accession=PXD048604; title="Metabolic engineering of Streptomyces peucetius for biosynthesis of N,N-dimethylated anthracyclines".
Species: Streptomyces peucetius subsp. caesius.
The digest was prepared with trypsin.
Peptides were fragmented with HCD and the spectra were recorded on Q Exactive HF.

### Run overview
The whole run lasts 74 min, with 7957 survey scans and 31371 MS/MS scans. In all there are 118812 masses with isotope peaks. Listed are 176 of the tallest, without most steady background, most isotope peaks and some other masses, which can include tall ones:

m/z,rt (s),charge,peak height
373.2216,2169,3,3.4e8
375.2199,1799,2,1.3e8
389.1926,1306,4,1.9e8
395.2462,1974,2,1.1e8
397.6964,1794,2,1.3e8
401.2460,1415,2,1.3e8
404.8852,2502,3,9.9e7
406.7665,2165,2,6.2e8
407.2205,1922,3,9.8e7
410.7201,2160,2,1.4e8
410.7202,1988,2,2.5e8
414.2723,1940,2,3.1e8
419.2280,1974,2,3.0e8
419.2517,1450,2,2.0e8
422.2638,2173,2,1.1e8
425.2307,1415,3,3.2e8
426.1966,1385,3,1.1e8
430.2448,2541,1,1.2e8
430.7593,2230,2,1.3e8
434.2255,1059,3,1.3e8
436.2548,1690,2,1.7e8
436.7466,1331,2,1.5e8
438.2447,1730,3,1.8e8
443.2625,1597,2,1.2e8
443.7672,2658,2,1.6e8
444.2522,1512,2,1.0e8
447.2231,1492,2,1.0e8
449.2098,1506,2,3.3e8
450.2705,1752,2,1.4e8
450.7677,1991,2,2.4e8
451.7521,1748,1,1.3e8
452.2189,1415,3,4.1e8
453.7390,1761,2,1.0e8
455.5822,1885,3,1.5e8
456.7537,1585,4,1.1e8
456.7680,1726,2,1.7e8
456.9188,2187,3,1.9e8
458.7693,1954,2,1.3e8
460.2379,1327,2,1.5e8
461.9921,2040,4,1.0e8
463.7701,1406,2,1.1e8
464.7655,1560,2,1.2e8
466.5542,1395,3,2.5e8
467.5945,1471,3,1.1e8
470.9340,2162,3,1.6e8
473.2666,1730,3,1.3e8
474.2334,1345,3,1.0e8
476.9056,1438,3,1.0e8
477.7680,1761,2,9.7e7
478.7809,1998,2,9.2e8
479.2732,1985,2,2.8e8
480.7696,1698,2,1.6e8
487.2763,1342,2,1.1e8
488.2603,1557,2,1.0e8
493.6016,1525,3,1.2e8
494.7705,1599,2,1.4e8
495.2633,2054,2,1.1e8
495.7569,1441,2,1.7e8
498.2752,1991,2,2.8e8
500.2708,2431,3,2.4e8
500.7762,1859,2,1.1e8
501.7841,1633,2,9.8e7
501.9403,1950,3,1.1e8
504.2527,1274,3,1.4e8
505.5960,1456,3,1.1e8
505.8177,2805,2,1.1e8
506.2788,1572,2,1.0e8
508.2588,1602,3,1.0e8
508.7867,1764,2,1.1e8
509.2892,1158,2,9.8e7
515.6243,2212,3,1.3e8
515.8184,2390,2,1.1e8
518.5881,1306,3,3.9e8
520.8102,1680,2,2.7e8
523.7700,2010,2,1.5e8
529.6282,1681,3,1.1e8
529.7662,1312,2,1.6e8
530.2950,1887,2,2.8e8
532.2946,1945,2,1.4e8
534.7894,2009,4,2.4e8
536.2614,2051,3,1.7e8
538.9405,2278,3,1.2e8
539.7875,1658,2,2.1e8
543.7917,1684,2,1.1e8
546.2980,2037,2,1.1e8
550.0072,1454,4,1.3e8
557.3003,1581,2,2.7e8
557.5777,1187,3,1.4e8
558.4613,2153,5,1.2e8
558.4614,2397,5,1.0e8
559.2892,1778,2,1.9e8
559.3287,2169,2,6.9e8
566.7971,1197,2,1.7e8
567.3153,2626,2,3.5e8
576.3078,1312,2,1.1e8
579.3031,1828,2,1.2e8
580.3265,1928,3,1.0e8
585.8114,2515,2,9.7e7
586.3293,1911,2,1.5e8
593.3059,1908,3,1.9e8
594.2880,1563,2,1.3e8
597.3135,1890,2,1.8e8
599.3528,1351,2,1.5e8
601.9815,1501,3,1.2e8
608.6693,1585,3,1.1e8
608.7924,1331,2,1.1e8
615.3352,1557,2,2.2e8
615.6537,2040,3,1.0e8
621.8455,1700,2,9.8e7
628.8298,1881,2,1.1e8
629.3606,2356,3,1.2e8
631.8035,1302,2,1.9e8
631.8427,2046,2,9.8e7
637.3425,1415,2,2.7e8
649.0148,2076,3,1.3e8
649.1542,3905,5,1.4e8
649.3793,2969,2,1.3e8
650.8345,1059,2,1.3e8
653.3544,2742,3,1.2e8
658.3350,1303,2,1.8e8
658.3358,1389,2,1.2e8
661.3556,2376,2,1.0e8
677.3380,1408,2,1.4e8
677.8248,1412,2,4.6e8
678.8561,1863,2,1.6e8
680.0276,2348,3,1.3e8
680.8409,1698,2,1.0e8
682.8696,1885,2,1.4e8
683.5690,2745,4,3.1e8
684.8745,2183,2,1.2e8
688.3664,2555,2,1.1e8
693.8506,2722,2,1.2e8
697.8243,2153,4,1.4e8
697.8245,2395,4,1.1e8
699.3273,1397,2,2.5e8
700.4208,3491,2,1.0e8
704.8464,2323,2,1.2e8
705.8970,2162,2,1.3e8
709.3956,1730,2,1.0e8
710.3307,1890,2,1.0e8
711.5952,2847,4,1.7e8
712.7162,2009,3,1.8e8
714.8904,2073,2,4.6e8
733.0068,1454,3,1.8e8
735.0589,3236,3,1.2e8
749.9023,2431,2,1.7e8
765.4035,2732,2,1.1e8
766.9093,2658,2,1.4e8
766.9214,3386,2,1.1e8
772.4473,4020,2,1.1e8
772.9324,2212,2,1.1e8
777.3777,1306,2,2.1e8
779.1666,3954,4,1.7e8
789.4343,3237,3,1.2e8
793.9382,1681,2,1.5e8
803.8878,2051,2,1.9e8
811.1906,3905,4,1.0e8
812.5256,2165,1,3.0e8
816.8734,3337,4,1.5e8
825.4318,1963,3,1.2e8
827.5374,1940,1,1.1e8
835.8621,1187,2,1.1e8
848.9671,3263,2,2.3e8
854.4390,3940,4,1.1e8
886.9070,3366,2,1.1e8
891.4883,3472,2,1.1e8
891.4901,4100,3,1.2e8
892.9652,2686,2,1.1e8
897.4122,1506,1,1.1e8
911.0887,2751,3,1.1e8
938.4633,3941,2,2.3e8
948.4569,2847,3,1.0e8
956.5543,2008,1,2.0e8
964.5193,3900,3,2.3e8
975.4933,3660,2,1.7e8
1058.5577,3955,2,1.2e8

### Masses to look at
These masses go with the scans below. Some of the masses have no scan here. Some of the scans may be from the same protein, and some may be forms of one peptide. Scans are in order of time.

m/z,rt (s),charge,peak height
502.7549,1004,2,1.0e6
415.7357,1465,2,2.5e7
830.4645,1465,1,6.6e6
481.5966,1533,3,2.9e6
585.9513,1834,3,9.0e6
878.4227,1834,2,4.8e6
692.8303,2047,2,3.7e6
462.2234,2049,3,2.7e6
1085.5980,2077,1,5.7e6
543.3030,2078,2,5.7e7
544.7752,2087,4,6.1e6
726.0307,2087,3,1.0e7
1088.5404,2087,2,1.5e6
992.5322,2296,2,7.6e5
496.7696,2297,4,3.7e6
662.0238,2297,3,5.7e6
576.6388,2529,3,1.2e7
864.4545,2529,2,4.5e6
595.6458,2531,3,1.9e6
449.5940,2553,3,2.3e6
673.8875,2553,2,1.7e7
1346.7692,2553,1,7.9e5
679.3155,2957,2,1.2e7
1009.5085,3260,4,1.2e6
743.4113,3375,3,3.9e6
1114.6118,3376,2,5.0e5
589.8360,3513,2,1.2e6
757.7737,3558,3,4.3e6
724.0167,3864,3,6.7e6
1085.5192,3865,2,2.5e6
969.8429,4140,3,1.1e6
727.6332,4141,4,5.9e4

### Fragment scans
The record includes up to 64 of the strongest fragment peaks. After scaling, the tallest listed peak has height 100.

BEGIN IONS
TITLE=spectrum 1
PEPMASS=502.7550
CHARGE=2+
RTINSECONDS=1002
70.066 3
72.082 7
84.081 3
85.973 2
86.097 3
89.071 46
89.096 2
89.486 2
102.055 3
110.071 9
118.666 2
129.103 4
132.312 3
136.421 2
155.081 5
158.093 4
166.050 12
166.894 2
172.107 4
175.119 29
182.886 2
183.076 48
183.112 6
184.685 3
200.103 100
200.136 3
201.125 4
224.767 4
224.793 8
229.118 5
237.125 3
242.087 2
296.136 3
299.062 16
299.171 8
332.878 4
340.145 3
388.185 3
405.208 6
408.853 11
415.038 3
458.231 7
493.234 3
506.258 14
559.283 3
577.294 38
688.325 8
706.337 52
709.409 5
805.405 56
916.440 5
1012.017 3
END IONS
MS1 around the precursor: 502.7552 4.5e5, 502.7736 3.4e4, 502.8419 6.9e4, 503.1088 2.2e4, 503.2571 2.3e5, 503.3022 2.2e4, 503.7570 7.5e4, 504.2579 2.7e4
Annotation: y1 (175.119), y3 (405.208), y4 (506.258), y5 (577.294), y6 (706.337), y7 (805.405), b2 (200.103), b3 (299.171), y1-NH3 (158.093), y3-NH3 (388.185), y5-H2O (559.283), y6-H2O (688.325), y8-NH3 (916.440), y8-H2O(2+) (458.231), b2-NH3 (183.076), a2 (172.107), internal VE-CO (201.125), internal VE (229.118), imm V (72.082), imm E (102.055)
Potential peptides:
  AQVEATTER	99%
Source protein: SRPBCC family protein (OGH68_31175, A0ABY6IEQ1)

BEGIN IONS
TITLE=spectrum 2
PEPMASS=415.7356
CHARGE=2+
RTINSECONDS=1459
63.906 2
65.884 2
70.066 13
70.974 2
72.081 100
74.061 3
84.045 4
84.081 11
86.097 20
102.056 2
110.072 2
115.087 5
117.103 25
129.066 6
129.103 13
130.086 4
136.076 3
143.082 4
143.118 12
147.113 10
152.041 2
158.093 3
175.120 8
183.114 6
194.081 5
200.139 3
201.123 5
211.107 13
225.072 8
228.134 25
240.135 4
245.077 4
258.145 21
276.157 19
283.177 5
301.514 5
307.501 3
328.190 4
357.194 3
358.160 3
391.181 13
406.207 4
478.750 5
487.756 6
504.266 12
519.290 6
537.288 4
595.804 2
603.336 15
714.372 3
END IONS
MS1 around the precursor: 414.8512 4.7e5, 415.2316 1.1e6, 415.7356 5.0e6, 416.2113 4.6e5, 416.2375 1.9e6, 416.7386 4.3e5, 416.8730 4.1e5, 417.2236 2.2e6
Annotation: y1 (147.113), y2 (276.157), y3 (391.181), y4 (504.266), y5 (603.336), b2 (228.134), y1-H2O (129.103), y1-NH3 (130.086), y2-H2O (258.145), y6-NH3 (714.372), y6-H2O(2+) (357.194), b2-NH3 (211.107), a2 (200.139), internal DE (245.077), internal LDE (358.160), imm V (72.081), imm E-H2O (84.045), imm K-NH3 (84.081), imm L/I (86.097), imm E (102.056)
Potential peptides:
  VQVLDEK	99%
Source protein: Probable cytosol aminopeptidase (pepA, A0ABY6I793)

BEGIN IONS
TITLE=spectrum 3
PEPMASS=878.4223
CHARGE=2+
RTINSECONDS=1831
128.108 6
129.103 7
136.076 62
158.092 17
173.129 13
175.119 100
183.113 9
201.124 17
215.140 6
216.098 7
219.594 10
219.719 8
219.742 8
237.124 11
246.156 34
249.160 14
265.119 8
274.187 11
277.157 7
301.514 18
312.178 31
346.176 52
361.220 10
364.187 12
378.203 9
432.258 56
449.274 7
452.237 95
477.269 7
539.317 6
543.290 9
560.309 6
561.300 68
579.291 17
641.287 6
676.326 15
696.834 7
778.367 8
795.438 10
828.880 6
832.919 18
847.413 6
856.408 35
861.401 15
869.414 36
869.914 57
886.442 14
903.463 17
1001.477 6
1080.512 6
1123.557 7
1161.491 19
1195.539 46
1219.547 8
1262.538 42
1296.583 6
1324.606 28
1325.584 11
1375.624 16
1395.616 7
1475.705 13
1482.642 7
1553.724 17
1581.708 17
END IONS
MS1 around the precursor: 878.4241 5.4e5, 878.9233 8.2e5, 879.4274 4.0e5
Annotation: y1 (175.119), y2 (274.187), y3 (361.220), y4 (432.258), y5 (561.300), y6 (676.326), y8 (903.463), y8(2+) (452.237), y12(2+) (696.834), y13(2+) (778.367), y14(2+) (828.880), b2 (201.124), b3 (364.187), b4 (477.269), b9 (1080.512), b10 (1195.539), b12 (1395.616), b13 (1482.642), b14 (1581.708), y1-NH3 (158.092), y5-H2O (543.290), y8-NH3 (886.442), y9-NH3 (1001.477), y10-NH3 (1161.491), y11-NH3 (1262.538), y12-NH3 (1375.624), b2-H2O (183.113), b3-H2O (346.176), b5-H2O (560.309), a2 (173.129), a4 (449.274), a14 (1553.724), precursor-H2O(2+) (869.414), precursor-NH3(2+) (869.914), internal LT (215.140), internal TY-CO (237.124), internal YL-CO (249.160), internal TY (265.119), internal YL (277.157), internal TYL (378.203), imm Y (136.076)
Potential peptides:
  VTYLTC[Carbamidomethyl]DARDEASVR	99%

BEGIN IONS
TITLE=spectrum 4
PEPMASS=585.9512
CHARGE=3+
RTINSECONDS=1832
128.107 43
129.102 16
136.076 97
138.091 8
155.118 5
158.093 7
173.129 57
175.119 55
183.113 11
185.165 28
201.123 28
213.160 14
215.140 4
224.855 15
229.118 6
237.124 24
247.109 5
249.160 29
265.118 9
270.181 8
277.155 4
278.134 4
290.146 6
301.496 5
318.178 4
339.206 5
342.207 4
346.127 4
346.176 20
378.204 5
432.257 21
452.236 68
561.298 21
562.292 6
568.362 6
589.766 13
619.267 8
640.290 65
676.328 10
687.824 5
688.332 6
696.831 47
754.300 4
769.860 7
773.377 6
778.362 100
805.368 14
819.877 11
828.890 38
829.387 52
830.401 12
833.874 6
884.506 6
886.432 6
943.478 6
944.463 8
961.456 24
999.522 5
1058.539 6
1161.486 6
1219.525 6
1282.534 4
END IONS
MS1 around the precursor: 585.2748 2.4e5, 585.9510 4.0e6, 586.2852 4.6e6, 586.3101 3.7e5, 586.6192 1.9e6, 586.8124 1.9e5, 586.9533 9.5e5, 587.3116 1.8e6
Same neutral mass as scan 3, in a different charge state and at about the same time. The peaks in common include that scan's y1, y4, y5, y6, y8(2+), y12(2+), y13(2+) and y14(2+).
Annotation: y1 (175.119), y4 (432.257), y5 (561.298), y6 (676.328), y8(2+) (452.236), y10(2+) (589.766), y11(2+) (640.290), y12(2+) (696.831), y13(2+) (778.362), y14(2+) (828.890), b2 (201.123), y1-NH3 (158.093), y8-NH3 (886.432), y12-H2O(2+) (687.824), y14-H2O(2+) (819.877), b2-H2O (183.113), b3-H2O (346.176), a2 (173.129), internal LT (215.140), internal TY-CO (237.124), internal TY-H2O (247.109), internal YL-CO (249.160), internal TY (265.118), internal YL (277.155), internal TYL (378.204), imm Y (136.076), y12-H2O(2+) M+1 (688.332), y14(2+) M+1 (829.387)
Potential peptides:
  VTYLTC[Carbamidomethyl]DARDEASVR	99%

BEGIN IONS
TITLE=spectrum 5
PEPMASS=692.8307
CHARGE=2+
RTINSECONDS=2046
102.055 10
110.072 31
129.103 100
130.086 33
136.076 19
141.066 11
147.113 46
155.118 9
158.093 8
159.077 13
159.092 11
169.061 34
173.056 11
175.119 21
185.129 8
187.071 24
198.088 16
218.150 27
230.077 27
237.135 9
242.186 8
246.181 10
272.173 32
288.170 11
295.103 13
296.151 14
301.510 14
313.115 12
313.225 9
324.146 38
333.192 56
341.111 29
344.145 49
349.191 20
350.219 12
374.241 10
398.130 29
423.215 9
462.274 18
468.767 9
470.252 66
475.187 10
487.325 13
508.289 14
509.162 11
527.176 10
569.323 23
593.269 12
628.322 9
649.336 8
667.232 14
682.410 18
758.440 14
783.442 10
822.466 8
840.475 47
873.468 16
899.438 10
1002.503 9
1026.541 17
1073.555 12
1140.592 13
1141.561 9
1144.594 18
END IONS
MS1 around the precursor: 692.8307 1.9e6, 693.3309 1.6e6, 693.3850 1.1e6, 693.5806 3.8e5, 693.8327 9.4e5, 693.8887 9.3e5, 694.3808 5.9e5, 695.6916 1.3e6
Annotation: y1 (147.113), y2 (333.192), y3 (470.252), y4 (569.323), y5 (682.410), y7 (840.475), y9 (1026.541), y10 (1141.561), b2 (187.071), y1-H2O (129.103), y1-NH3 (130.086), y7-H2O (822.466), b2-H2O (169.061), b4-H2O (341.111), b5-H2O (398.130), b6-H2O (527.176), a1 (102.055), a2 (159.077), internal GD (173.056), internal GGD (230.077), internal VH (237.135), internal HW-CO (296.151), internal HW (324.146), internal LVH (350.219), internal VHW (423.215), imm H (110.072), imm W (159.092)
Potential peptides:
  EGGDGEGTLVHWK	99%
Source protein: SRPBCC family protein (OGH68_31175, A0ABY6IEQ1)

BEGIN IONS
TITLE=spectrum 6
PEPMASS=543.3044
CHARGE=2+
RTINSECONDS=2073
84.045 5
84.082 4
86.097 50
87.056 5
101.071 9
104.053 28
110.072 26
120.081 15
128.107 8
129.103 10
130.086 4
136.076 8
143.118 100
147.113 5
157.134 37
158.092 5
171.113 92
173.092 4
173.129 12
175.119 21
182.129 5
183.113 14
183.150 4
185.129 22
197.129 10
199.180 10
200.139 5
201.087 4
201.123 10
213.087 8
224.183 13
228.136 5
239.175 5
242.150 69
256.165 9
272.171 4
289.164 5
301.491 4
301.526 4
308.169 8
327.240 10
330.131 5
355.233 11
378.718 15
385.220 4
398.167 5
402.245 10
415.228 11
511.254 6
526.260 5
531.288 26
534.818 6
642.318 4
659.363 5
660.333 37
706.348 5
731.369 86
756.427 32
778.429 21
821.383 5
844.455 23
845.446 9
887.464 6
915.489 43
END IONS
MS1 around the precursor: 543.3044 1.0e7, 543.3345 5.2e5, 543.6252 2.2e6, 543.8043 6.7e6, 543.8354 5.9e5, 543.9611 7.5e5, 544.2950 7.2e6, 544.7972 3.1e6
Annotation: y1 (175.119), y2 (289.164), y3 (402.245), y4 (531.288), y5 (660.333), y6 (731.369), y7 (844.455), y8 (915.489), b2 (171.113), b3 (242.150), b4 (355.233), y1-NH3 (158.092), y3-NH3 (385.220), y5-H2O (642.318), a2 (143.118), a4 (327.240), internal AL-CO (157.134), internal AE-CO (173.092), internal AL (185.129), internal IN-CO (200.139), internal AE (201.087), internal IN (228.136), internal ALA (256.165), internal AEE (330.131), imm E-H2O (84.045), imm L/I (86.097), imm N (87.056)
Potential peptides:
  AVALAEEINR	99%
Source protein: Probable cytosol aminopeptidase (pepA, A0ABY6I793)

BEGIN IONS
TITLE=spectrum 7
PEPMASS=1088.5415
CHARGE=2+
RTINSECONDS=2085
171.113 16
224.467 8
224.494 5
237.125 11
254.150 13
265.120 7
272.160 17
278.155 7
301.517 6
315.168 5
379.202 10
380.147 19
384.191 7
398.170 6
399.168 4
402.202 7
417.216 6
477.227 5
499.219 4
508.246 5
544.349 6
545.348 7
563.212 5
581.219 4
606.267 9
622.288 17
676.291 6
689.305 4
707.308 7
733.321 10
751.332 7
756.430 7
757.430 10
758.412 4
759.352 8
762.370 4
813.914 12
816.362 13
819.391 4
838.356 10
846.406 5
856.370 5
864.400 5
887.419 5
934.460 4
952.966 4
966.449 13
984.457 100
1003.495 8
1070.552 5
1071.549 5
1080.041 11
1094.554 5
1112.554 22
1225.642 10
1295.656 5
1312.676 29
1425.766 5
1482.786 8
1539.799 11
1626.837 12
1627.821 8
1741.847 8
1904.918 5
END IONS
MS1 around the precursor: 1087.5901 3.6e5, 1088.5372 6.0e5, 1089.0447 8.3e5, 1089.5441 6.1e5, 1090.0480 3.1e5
Annotation: y2 (278.155), y3 (379.202), y4 (508.246), y5 (622.288), y6 (759.352), y7 (816.362), y8 (887.419), y9 (984.457), y10 (1112.554), y11 (1225.642), y12 (1312.676), y13 (1425.766), y14 (1482.786), y15 (1539.799), y16 (1626.837), y16(2+) (813.914), y17 (1741.847), y18 (1904.918), y18(2+) (952.966), y19(2+) (1003.495), b2 (171.113), b3 (272.160), b8 (751.332), b9 (864.400), y9-H2O (966.449), y10-H2O (1094.554), y12-NH3 (1295.656), b3-H2O (254.150), b4-H2O (417.216), b7-H2O (676.291), b8-H2O (733.321), b9-H2O (846.406), precursor-NH3(2+) (1080.041), internal TY-CO (237.125), internal TY (265.120), internal SGGI (315.168), internal TYD (380.147), internal PAGHNE (606.267)
Potential peptides:
  GITYDSGGISLKPAGHNETMK	99%
Source protein: Probable cytosol aminopeptidase (pepA, A0ABY6I793)

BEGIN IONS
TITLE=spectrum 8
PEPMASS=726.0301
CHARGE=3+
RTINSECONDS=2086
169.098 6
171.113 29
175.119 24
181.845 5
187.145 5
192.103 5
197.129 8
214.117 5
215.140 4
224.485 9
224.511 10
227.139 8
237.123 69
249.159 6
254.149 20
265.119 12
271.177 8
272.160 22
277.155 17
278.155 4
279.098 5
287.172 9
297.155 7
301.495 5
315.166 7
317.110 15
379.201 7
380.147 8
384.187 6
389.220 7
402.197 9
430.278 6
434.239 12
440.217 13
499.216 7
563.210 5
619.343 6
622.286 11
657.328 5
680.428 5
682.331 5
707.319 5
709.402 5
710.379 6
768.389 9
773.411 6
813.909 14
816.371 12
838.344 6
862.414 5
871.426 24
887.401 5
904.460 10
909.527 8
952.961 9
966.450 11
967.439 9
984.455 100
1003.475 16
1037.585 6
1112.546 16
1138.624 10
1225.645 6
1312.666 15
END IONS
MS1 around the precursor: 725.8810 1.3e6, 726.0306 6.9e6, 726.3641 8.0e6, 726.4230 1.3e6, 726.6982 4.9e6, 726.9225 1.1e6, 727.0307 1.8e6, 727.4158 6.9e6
Same neutral mass as scan 7, in a different charge state and at about the same time. The peaks in common include scan 7's y8, y9, y10, y11, y12, y16(2+), y18(2+) and y19(2+).
Annotation: y2 (278.155), y3 (379.201), y5 (622.286), y7 (816.371), y8 (887.401), y9 (984.455), y10 (1112.546), y11 (1225.645), y12 (1312.666), y16(2+) (813.909), y17(2+) (871.426), y18(2+) (952.961), y19(2+) (1003.475), b2 (171.113), b3 (272.160), y9-H2O (966.450), y9-NH3 (967.439), y17-H2O(2+) (862.414), b3-H2O (254.149), internal PA (169.098), internal IT-CO (187.145), internal IT-H2O (197.129), internal IT (215.140), internal TY-CO (237.123), internal TY (265.119), internal YD (279.098), internal SGGI (315.166), internal DSGG (317.110), internal TYD (380.147)
Potential peptides:
  GITYDSGGISLKPAGHNETMK	99%
Source protein: Probable cytosol aminopeptidase (pepA, A0ABY6I793)

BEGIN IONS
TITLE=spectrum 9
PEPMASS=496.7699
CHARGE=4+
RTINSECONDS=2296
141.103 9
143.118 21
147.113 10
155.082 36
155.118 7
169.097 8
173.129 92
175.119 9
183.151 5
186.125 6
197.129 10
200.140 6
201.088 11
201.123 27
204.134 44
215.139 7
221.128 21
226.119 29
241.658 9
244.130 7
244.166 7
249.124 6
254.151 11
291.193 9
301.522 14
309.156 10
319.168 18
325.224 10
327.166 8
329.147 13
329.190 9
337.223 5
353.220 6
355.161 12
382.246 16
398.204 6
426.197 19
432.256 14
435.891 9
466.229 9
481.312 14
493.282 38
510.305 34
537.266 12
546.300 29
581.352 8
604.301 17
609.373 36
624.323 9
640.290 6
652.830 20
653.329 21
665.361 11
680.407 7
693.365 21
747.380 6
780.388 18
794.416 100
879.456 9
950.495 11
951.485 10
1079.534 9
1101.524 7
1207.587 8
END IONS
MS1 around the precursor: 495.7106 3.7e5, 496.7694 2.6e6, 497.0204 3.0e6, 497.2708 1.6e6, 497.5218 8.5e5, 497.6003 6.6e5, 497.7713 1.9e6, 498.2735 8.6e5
Annotation: y1 (147.113), y2 (204.134), y4 (466.229), y5 (537.266), y6 (665.361), y7 (780.388), y8 (879.456), y9 (950.495), y10 (1079.534), y12 (1207.587), y12(2+) (604.301), y13(2+) (652.830), b6 (510.305), b7 (609.373), b8 (680.407), y2-H2O (186.125), b6-NH3 (493.282), internal APG (226.119), internal GPV (254.151), internal GAEA (329.147), internal GPVV (353.220), internal PGAE (355.161), internal KGPV (382.246), internal PGAEA (426.197), y13(2+) M+1 (653.329)
Potential peptides:
  GAKGPVVAPGAEAVDKAFDGK	99%
Source protein: Probable cytosol aminopeptidase (pepA, A0ABY6I793)

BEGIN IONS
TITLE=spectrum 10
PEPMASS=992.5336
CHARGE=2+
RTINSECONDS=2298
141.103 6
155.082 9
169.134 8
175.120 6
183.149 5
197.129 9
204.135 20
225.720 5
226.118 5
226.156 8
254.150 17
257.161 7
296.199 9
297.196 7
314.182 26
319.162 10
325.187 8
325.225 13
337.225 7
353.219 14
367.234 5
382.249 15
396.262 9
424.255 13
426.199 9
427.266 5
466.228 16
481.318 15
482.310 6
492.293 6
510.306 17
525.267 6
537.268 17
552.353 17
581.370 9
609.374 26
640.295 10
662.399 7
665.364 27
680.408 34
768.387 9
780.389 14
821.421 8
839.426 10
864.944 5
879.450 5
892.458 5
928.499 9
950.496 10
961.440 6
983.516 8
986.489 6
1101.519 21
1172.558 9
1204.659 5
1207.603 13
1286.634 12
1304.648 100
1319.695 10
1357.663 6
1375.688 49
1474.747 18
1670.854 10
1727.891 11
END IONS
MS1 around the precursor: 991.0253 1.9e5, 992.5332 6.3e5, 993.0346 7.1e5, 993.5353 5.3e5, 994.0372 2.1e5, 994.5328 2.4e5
The same neutral mass as scan 9, at another charge and at about the same time. Recurring here: scan 9's y2, y4, y5, y6, y7, y8, y9 and y12.
Annotation: y2 (204.135), y3 (319.162), y4 (466.228), y5 (537.268), y6 (665.364), y7 (780.389), y8 (879.450), y9 (950.496), y12 (1207.603), y13 (1304.648), y14 (1375.688), y15 (1474.747), y17 (1670.854), y18 (1727.891), y19(2+) (928.499), b3 (257.161), b4 (314.182), b6 (510.306), b7 (609.374), b8 (680.408), b14 (1204.659), b15 (1319.695), y13-H2O (1286.634), y14-H2O (1357.663), b6-H2O (492.293), b8-H2O (662.399), a6 (482.310), precursor-H2O(2+) (983.516), internal GP (155.082), internal PV-CO (169.134), internal PV (197.129), internal APG (226.118), internal GPV (254.150), internal PVV (296.199), internal VAPG (325.187), internal GPVV (353.219), internal PVVA (367.234), internal PGAEA (426.199), internal PGAEAV (525.267)
Potential peptides:
  GAKGPVVAPGAEAVDKAFDGK	99%
Source protein: Probable cytosol aminopeptidase (pepA, A0ABY6I793)

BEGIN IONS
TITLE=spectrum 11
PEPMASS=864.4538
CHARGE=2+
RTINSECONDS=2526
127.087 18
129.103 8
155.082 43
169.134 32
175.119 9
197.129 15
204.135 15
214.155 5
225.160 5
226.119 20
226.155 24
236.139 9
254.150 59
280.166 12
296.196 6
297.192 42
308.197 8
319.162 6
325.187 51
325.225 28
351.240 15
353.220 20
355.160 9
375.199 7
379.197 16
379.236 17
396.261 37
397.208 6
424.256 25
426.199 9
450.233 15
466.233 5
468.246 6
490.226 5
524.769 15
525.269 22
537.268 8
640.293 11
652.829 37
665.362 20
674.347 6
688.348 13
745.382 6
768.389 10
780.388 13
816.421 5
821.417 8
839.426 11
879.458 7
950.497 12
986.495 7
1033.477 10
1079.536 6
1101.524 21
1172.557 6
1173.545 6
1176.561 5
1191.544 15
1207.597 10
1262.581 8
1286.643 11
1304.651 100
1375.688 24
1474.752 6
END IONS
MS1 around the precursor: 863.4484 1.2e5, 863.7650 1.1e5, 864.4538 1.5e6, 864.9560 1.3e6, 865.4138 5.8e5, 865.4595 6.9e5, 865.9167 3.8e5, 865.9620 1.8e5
Relative to scan 9, the neutral mass is about 256.16 Da lighter. Recurring here: scan 9's y5, y6, y7, y8, y9, y10, y12 and y13(2+). Moved by the same mass: that scan's b6 to 254.150 (b3 here), b7 to 353.220 (b4 here), b8 to 424.256 (b5 here).
Annotation: y2 (204.135), y3 (319.162), y4 (466.233), y5 (537.268), y6 (665.362), y7 (780.388), y8 (879.458), y9 (950.497), y10 (1079.536), y12 (1207.597), y13 (1304.651), y13(2+) (652.829), y14 (1375.688), y14(2+) (688.348), y15 (1474.752), b2 (155.082), b3 (254.150), b4 (353.220), b5 (424.256), y1-H2O (129.103), y13-H2O (1286.643), b3-H2O (236.139), a2 (127.087), a3 (226.155), a4 (325.225), a5 (396.261), internal PV-CO (169.134), internal PV (197.129), internal APG (226.119), internal PVV (296.196), internal VAPG (325.187), internal PGAE (355.160), internal PGAEA (426.199), internal PGAEAV (525.269)
Potential peptides:
  GPVVAPGAEAVDKAFDGK	99%
Source protein: Probable cytosol aminopeptidase (pepA, A0ABY6I793)

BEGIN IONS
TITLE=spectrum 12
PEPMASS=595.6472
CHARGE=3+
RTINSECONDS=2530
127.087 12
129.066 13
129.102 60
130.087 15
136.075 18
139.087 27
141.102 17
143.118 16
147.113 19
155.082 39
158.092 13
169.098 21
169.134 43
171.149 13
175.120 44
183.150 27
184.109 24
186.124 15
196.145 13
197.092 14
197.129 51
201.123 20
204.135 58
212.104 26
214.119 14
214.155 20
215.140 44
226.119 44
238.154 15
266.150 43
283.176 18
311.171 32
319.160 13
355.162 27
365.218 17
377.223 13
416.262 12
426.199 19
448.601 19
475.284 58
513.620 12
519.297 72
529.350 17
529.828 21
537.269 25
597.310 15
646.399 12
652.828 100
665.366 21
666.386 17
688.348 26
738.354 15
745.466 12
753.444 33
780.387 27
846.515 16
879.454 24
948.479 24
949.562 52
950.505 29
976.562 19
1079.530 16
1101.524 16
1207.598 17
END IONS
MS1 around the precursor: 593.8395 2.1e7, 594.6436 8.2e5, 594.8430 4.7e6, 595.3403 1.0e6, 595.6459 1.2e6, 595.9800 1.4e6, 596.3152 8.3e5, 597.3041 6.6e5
Against scan 11, this peptide measures about 57.03 Da heavier. Shared peaks include that scan's y6, y7, y8, y9, y10, y12, y13(2+) and y14(2+). Moved by the same mass: that scan's b2 to 212.104, b3 to 311.171.
Annotation: y1 (147.113), y2 (204.135), y3 (319.160), y5 (537.269), y6 (665.366), y7 (780.387), y8 (879.454), y9 (950.505), y10 (1079.530), y12 (1207.598), y13(2+) (652.828), y14(2+) (688.348), b2 (212.104), b3 (311.171), y1-H2O (129.102), y1-NH3 (130.087), y2-H2O (186.124), a2 (184.109), a3 (283.176), internal APG (226.119), internal PGAE (355.162), internal PGAEA (426.199)
Potential peptides:
  [Carbamidomethyl]-GPVVAPGAEAVDKAFDGK	60%
  something unlisted	40%
Source protein: Probable cytosol aminopeptidase (pepA, A0ABY6I793), if the peptide is right

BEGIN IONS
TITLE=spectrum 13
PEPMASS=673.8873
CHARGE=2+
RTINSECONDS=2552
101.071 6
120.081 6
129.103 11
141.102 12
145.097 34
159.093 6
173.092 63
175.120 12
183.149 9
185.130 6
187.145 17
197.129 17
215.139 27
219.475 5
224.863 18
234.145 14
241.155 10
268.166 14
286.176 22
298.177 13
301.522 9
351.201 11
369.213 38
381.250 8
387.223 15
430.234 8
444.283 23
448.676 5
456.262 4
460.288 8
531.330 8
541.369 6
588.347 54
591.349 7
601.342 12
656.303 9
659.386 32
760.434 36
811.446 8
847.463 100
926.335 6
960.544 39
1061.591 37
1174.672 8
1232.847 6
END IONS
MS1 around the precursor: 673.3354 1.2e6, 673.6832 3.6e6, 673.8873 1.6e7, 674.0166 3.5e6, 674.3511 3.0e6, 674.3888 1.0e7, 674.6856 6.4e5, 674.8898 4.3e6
Annotation: y1 (175.120), y4 (460.288), y5 (531.330), y6 (588.347), y7 (659.386), y8 (760.434), y9 (847.463), y10 (960.544), y11 (1061.591), y12 (1174.672), b2 (173.092), b3 (286.176), b4 (387.223), b3-H2O (268.166), b4-H2O (369.213), a2 (145.097), internal AL (185.130), internal LT-CO (187.145), internal LT-H2O (197.129), internal LT (215.139)
Potential peptides:
  TALTLSTAGAATLR	99%
Source protein: Probable cytosol aminopeptidase (pepA, A0ABY6I793)

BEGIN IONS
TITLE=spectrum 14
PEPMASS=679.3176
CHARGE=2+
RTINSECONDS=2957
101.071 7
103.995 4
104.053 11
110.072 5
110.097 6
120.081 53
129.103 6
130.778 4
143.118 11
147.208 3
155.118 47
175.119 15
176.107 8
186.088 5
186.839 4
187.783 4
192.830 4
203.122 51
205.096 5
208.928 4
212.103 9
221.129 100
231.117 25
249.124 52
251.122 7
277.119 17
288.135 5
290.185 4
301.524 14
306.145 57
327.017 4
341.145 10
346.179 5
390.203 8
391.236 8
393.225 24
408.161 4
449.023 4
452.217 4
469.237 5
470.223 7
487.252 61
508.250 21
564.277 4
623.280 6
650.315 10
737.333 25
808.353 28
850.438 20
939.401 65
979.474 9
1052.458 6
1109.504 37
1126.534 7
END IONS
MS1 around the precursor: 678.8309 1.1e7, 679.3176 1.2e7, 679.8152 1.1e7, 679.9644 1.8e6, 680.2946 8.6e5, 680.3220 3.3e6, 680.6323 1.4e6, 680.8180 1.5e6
Annotation: y1 (175.119), y3 (393.225), y4 (508.250), y5 (623.280), y7 (808.353), y8 (939.401), y10 (1109.504), b2 (249.124), b3 (306.145), b3-H2O (288.135), a2 (221.129), internal AN (186.088), internal FG (205.096), imm M (104.053), imm F (120.081)
Potential peptides:
  TFGIMANDDAFR	99%
Source protein: Probable cytosol aminopeptidase (pepA, A0ABY6I793)

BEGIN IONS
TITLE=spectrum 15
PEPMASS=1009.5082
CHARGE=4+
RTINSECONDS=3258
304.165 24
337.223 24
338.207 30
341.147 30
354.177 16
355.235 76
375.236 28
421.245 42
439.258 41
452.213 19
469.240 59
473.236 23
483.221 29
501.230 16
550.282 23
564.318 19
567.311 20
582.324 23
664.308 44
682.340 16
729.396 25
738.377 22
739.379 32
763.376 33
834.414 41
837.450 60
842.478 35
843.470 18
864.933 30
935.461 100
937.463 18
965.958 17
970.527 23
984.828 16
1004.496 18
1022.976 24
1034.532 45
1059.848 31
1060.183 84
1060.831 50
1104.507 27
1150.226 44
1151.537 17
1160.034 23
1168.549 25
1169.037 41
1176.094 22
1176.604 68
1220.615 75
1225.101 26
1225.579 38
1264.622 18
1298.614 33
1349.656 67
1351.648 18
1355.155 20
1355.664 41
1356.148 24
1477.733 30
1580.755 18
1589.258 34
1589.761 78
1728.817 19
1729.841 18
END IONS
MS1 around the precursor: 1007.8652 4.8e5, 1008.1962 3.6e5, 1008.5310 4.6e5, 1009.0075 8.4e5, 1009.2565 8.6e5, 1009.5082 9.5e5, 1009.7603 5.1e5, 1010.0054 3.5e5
Annotation: y3 (375.236), y5 (664.308), y6 (763.376), y7 (834.414), y8 (935.461), y9 (1034.532), y10 (1220.615), y11 (1349.656), y12 (1477.733), y12(2+) (739.379), y15(2+) (864.933), y17(2+) (965.958), y18(2+) (1022.976), y19(2+) (1104.507), y20(2+) (1168.549), y21(2+) (1225.101), y22(2+) (1298.614), y23(2+) (1355.155), y27(2+) (1589.258), y27(3+) (1059.848), b3 (355.235), y20-NH3(2+) (1160.034), y27-NH3(2+) (1580.755), b3-H2O (337.223), b3-NH3 (338.207), b4-NH3 (439.258), b5-H2O (567.311), b7-NH3 (682.340), b8-H2O (738.377), b9-H2O (837.450), precursor-NH3(4+) (1004.496), internal PEN (341.147), internal PENK (469.240), internal PENKL (582.324), internal PENKLF (729.396), y27(3+) M+1 (1060.183), y23(2+) M+1 (1355.664), y27(2+) M+1 (1589.761)
Potential peptides:
  QLITEGGGVPENKLFIQYNSDGGHKEWVTAVC[Carbamidomethyl]ESIR isolated at M+3	90%
  QLITEGGGVPEN[Deamidated]KLFIQYNSDGGHKEWVTAVC[Carbamidomethyl]ESIR isolated at M+2	5%
Deamidation and a 13C precursor both add about 1 Da.

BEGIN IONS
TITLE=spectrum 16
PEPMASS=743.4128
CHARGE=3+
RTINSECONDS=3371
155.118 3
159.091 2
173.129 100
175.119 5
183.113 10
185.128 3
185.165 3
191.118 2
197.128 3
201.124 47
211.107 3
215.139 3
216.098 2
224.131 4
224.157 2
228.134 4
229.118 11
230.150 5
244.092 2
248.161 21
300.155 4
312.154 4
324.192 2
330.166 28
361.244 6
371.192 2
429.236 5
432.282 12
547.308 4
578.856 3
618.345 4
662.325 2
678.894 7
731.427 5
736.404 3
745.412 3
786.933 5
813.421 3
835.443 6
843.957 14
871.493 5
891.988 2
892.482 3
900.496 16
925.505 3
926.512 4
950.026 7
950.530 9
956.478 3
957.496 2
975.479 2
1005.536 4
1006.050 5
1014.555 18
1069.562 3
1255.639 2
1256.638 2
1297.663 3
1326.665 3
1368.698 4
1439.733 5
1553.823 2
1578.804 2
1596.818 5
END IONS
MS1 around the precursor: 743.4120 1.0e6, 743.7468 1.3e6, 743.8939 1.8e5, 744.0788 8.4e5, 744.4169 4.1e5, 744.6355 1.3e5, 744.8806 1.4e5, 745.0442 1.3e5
Annotation: y2 (248.161), y3 (361.244), y4 (432.282), y5 (547.308), y6 (618.345), y7 (731.427), y11(2+) (578.856), y13(2+) (678.894), y14(2+) (736.404), y15(2+) (786.933), y16(2+) (843.957), y17(2+) (900.496), y18(2+) (950.026), y19(2+) (1014.555), b2 (201.124), b3 (330.166), b4 (429.236), y2-H2O (230.150), y16-NH3(2+) (835.443), y17-NH3(2+) (891.988), y19-H2O(2+) (1005.536), y19-NH3(2+) (1006.050), b2-H2O (183.113), b3-H2O (312.154), a2 (173.129), internal LA (185.128), internal LT-H2O (197.128), internal VE-H2O (211.107), internal LT (215.139), internal NT (216.098), internal LN (228.134), internal VE (229.118), internal LAD (300.155), internal LADA (371.192), y17-NH3(2+) M+1 (892.482), y18(2+) M+1 (950.530)
Potential peptides:
  TVEVLNTDAEGRLVLADALTK	99%
Source protein: Probable cytosol aminopeptidase (pepA, A0ABY6I793)

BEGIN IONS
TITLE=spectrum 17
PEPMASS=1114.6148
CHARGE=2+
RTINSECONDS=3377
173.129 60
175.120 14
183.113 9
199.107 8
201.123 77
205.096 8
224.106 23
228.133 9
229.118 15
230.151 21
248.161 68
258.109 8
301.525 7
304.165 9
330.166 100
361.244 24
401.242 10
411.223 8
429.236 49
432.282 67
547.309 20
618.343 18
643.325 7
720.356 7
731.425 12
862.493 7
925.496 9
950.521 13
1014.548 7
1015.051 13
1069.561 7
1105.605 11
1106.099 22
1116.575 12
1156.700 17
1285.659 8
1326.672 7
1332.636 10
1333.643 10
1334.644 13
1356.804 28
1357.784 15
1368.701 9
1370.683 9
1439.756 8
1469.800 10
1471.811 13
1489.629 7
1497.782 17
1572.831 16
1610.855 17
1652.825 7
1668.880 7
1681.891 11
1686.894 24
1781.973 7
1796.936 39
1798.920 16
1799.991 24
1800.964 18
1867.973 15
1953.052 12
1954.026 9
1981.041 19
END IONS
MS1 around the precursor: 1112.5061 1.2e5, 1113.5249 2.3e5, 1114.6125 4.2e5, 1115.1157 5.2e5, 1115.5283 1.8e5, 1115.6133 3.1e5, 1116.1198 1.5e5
The same neutral mass as scan 16, at another charge and at about the same time. Recurring here: scan 16's b4, y2, y3, y4, y5, y6, y7 and y19(2+).
Annotation: y2 (248.161), y3 (361.244), y4 (432.282), y5 (547.309), y6 (618.343), y7 (731.425), y11 (1156.700), y13 (1356.804), y14 (1471.811), y15 (1572.831), y16 (1686.894), y17 (1799.991), y19(2+) (1014.548), b2 (201.123), b3 (330.166), b4 (429.236), b12 (1285.659), b12(2+) (643.325), b14 (1497.782), b15 (1610.855), b16 (1681.891), b17 (1796.936), b18 (1867.973), b19 (1981.041), y2-H2O (230.151), y16-H2O (1668.880), y17-H2O (1781.973), b2-H2O (183.113), b4-H2O (411.223), b18-H2O(2+) (925.496), a2 (173.129), a4 (401.242), a14 (1469.800), a19 (1953.052), precursor-H2O(2+) (1105.605), precursor-NH3(2+) (1106.099), internal LN (228.133), internal VE (229.118), internal AEG (258.109), y19(2+) M+1 (1015.051)
Potential peptides:
  TVEVLNTDAEGRLVLADALTK	99%
Source protein: Probable cytosol aminopeptidase (pepA, A0ABY6I793)

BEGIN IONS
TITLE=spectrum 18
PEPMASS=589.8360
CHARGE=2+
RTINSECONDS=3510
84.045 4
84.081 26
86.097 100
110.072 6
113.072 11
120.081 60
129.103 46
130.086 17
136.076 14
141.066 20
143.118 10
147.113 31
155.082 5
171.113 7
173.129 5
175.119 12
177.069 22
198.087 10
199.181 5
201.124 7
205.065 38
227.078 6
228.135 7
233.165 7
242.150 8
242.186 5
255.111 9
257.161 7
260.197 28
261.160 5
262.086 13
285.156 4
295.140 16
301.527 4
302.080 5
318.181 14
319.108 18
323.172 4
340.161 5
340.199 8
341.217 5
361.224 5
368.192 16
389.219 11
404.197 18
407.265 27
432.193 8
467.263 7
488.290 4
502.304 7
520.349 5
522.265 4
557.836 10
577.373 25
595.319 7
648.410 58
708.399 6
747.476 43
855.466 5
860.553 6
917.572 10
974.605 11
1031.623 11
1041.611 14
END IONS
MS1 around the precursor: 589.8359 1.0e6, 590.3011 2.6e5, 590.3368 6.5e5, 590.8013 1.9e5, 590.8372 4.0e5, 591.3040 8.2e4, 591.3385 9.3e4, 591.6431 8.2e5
Annotation: y1 (147.113), y2 (260.197), y3 (407.265), y4 (520.349), y5 (577.373), y6 (648.410), y7 (747.476), y10 (974.605), y11 (1031.623), b2 (205.065), b3 (262.086), b4 (319.108), b5 (432.193), y1-H2O (129.103), y1-NH3 (130.086), y2-H2O (242.186), b2-CH4SO (141.066), b3-CH4SO (198.087), b4-CH4SO (255.111), b5-CH4SO (368.192), b6-CH4SO (467.263), b8-CH4SO (595.319), a2 (177.069), a5 (404.197), precursor-CH4SO(2+) (557.836), internal GL-CO (143.118), internal GL (171.113), internal GGL (228.135), internal LF-CO (233.165), internal AGL (242.150), internal LF (261.160), internal GGGL (285.156), internal GLF (318.181), internal GLVA (341.217), internal AGLF (389.219), imm K-NH3 (84.081), imm L/I (86.097), imm F (120.081)
Potential peptides:
  M[Oxidation]GGGLVAGLFLK	99%
Source protein: Probable cytosol aminopeptidase (pepA, A0ABY6I793)

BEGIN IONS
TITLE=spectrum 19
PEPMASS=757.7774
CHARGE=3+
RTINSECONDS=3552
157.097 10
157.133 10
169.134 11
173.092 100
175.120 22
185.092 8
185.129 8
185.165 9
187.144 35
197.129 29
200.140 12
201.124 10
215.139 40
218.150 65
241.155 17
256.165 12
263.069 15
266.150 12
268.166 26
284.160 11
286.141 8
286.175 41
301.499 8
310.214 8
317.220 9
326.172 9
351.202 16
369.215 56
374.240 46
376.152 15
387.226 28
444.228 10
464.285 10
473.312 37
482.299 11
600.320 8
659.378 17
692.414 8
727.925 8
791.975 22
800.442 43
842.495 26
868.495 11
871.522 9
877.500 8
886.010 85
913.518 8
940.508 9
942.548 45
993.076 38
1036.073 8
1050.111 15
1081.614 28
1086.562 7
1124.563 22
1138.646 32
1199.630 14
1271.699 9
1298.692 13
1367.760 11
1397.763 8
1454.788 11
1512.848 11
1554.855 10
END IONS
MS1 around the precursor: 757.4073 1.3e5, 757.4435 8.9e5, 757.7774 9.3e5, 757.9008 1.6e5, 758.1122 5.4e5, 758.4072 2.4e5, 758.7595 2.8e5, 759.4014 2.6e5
Annotation: y2 (218.150), y3 (317.220), y4 (374.240), y5 (473.312), y9 (871.522), y10 (942.548), y14(2+) (692.414), y17(2+) (791.975), y18(2+) (842.495), y19(2+) (886.010), y21(2+) (993.076), b2 (173.092), b3 (286.175), b4 (387.226), y2-H2O (200.140), y2-NH3 (201.124), y19-NH3(2+) (877.500), b3-H2O (268.166), b4-H2O (369.215), b5-H2O (482.299), b11-H2O (940.508), internal VG (157.097), internal AL-CO (157.133), internal AL (185.129), internal LT-CO (187.144), internal LT-H2O (197.129), internal LT (215.139), internal VVG (256.165)
Potential peptides:
  TALTLSTAGAATLRADALVVGVAK isolated at M+1	99%
Source protein: Probable cytosol aminopeptidase (pepA, A0ABY6I793)

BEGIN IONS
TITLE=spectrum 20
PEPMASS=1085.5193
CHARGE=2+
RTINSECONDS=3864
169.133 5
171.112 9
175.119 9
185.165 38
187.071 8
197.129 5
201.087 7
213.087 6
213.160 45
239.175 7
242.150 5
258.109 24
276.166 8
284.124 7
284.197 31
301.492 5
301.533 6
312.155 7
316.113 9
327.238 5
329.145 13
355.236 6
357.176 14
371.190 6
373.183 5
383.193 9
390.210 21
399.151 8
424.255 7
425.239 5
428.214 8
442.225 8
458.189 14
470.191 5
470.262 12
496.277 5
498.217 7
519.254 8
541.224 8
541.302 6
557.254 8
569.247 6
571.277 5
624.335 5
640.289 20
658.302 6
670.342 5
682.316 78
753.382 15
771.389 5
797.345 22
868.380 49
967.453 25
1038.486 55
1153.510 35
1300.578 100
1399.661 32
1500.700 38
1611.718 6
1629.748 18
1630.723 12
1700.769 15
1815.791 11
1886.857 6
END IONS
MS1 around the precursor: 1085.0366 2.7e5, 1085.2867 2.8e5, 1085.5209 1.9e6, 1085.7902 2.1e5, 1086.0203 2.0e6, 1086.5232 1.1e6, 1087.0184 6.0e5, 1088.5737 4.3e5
Annotation: y1 (175.119), y2 (276.166), y3 (390.210), y4 (519.254), y5 (682.316), y6 (797.345), y7 (868.380), y8 (967.453), y9 (1038.486), y10 (1153.510), y11 (1300.578), y12 (1399.661), y13 (1500.700), y14 (1629.748), y15 (1700.769), y16 (1815.791), y17 (1886.857), b2 (213.160), b3 (284.197), b4 (355.236), b5 (470.262), b6 (541.302), b7 (670.342), b8 (771.389), y3-NH3 (373.183), y14-H2O (1611.718), b8-H2O (753.382), a2 (185.165), a4 (327.238), internal VA (171.112), internal AD (187.071), internal AE (201.087), internal VAA (242.150), internal AAD (258.109), internal DAE (316.113), internal AADA (329.145), internal VAAD (357.176)
Potential peptides:
  IVAADAETVFDAVADYENTR	99%
Source protein: SRPBCC family protein (OGH68_31175, A0ABY6IEQ1)

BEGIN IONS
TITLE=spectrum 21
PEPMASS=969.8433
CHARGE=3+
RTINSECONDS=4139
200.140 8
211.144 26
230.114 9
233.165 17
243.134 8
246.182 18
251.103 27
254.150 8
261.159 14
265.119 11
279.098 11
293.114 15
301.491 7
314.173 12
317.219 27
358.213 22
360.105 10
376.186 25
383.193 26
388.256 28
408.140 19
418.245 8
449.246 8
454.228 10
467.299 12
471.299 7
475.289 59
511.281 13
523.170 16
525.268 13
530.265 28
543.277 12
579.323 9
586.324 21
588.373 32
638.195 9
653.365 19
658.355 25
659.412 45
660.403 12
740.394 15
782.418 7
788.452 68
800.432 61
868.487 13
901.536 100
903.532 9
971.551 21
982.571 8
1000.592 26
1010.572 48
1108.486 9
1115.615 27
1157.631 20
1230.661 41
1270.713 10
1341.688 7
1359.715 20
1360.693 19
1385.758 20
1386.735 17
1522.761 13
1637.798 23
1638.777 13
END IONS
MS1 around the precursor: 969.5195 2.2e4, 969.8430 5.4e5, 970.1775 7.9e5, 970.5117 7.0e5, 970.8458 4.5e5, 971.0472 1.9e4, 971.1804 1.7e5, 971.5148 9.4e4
Annotation: y2 (246.182), y3 (317.219), y4 (388.256), y5 (475.289), y6 (588.373), y7 (659.412), y8 (788.452), y9 (901.536), y12 (1230.661), y13 (1359.715), y14 (1522.761), y15 (1637.798), b5 (467.299), b7 (653.365), b8 (800.432), b9(2+) (449.246), b10 (1010.572), b11 (1157.631), b11(2+) (579.323), b12 (1270.713), b13 (1385.758), y13-H2O (1341.688), b3-NH3 (254.150), b8-H2O (782.418), a10 (982.571), internal AK (200.140), internal PI (211.144), internal SAA (230.114), internal IF-CO (233.165), internal LE (243.134), internal DY-CO (251.103), internal IF (261.159), internal YE-CO (265.119), internal DY (279.098), internal YE (293.114), internal LEA (314.173), internal FPI (358.213), internal EDD (360.105), internal FLD (376.186), internal PVGE (383.193), internal DYE (408.140), internal PIFL (471.299), internal DYED (523.170), internal PVGEF (530.265), internal PIFLD (586.324)
Potential peptides:
  AAKPVGEFPIFLDYEDDVLEALSAAVK	99%

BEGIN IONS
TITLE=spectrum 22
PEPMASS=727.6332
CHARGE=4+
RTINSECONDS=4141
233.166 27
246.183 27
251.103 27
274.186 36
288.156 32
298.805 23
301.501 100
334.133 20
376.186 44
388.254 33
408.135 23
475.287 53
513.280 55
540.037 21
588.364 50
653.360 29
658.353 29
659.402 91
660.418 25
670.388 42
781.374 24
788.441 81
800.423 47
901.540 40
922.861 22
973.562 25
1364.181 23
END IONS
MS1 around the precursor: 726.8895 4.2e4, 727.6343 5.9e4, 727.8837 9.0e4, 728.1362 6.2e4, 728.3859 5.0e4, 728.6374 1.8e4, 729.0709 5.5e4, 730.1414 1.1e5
Same neutral mass as scan 21, at another charge and at about the same time. Recurring here: that scan's b8, y2, y4, y5, y6, y7, y8 and y9.
Annotation: y2 (246.183), y4 (388.254), y5 (475.287), y6 (588.364), y7 (659.402), y8 (788.441), y9 (901.540), b7 (653.360), b8 (800.423), internal FLD (376.186), internal DYE (408.135)
Potential peptides:
  AAKPVGEFPIFLDYEDDVLEALSAAVK	90%

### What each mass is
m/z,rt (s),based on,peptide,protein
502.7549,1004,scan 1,AQVEATTER,SRPBCC family protein (A0ABY6IEQ1)
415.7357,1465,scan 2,VQVLDEK,pepA
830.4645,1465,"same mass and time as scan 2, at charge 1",VQVLDEK,pepA
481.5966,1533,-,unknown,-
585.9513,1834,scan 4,VTYLTC[Carbamidomethyl]DARDEASVR,-
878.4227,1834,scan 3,VTYLTC[Carbamidomethyl]DARDEASVR,-
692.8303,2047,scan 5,EGGDGEGTLVHWK,SRPBCC family protein (A0ABY6IEQ1)
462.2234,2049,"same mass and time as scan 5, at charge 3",EGGDGEGTLVHWK,SRPBCC family protein (A0ABY6IEQ1)
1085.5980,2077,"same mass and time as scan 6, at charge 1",AVALAEEINR,pepA
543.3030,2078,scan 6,AVALAEEINR,pepA
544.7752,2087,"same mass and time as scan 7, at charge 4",GITYDSGGISLKPAGHNETMK,pepA
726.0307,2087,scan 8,GITYDSGGISLKPAGHNETMK,pepA
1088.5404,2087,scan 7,GITYDSGGISLKPAGHNETMK,pepA
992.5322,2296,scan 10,GAKGPVVAPGAEAVDKAFDGK,pepA
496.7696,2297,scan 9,GAKGPVVAPGAEAVDKAFDGK,pepA
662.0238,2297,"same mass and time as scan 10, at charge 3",GAKGPVVAPGAEAVDKAFDGK,pepA
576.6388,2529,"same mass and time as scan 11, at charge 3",GPVVAPGAEAVDKAFDGK,pepA
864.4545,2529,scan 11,GPVVAPGAEAVDKAFDGK,pepA
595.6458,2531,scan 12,[Carbamidomethyl]-GPVVAPGAEAVDKAFDGK (uncertain),"pepA, if the peptide is right"
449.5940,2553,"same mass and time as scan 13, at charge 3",TALTLSTAGAATLR,pepA
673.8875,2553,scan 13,TALTLSTAGAATLR,pepA
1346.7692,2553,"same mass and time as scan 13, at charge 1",TALTLSTAGAATLR,pepA
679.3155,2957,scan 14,TFGIMANDDAFR,pepA
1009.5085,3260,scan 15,QLITEGGGVPENKLFIQYNSDGGHKEWVTAVC[Carbamidomethyl]ESIR isolated at M+3,-
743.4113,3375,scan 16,TVEVLNTDAEGRLVLADALTK,pepA
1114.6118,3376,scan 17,TVEVLNTDAEGRLVLADALTK,pepA
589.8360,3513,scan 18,M[Oxidation]GGGLVAGLFLK,pepA
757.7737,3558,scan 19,TALTLSTAGAATLRADALVVGVAK isolated at M+1,pepA
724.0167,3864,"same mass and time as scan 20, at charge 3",IVAADAETVFDAVADYENTR,SRPBCC family protein (A0ABY6IEQ1)
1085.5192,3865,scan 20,IVAADAETVFDAVADYENTR,SRPBCC family protein (A0ABY6IEQ1)
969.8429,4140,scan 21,AAKPVGEFPIFLDYEDDVLEALSAAVK,-
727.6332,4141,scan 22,AAKPVGEFPIFLDYEDDVLEALSAAVK,-

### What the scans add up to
- Scans 1, 5 and 20: 3 peptides of SRPBCC family protein (OGH68_31175, A0ABY6IEQ1). These scans cover residues 2-30 and 45-57 of its 147 residues.
- Scans 2, 6, 7, 8, 9, 10, 11, 13, 14, 16, 17, 18 and 19: 10 peptides of Probable cytosol aminopeptidase (pepA, A0ABY6I793). These scans cover residues 2-46, 176-185, 217-223, 266-286, 340-360, 387-398 and 439-450 of its 503 residues. Scan 12 may belong here too.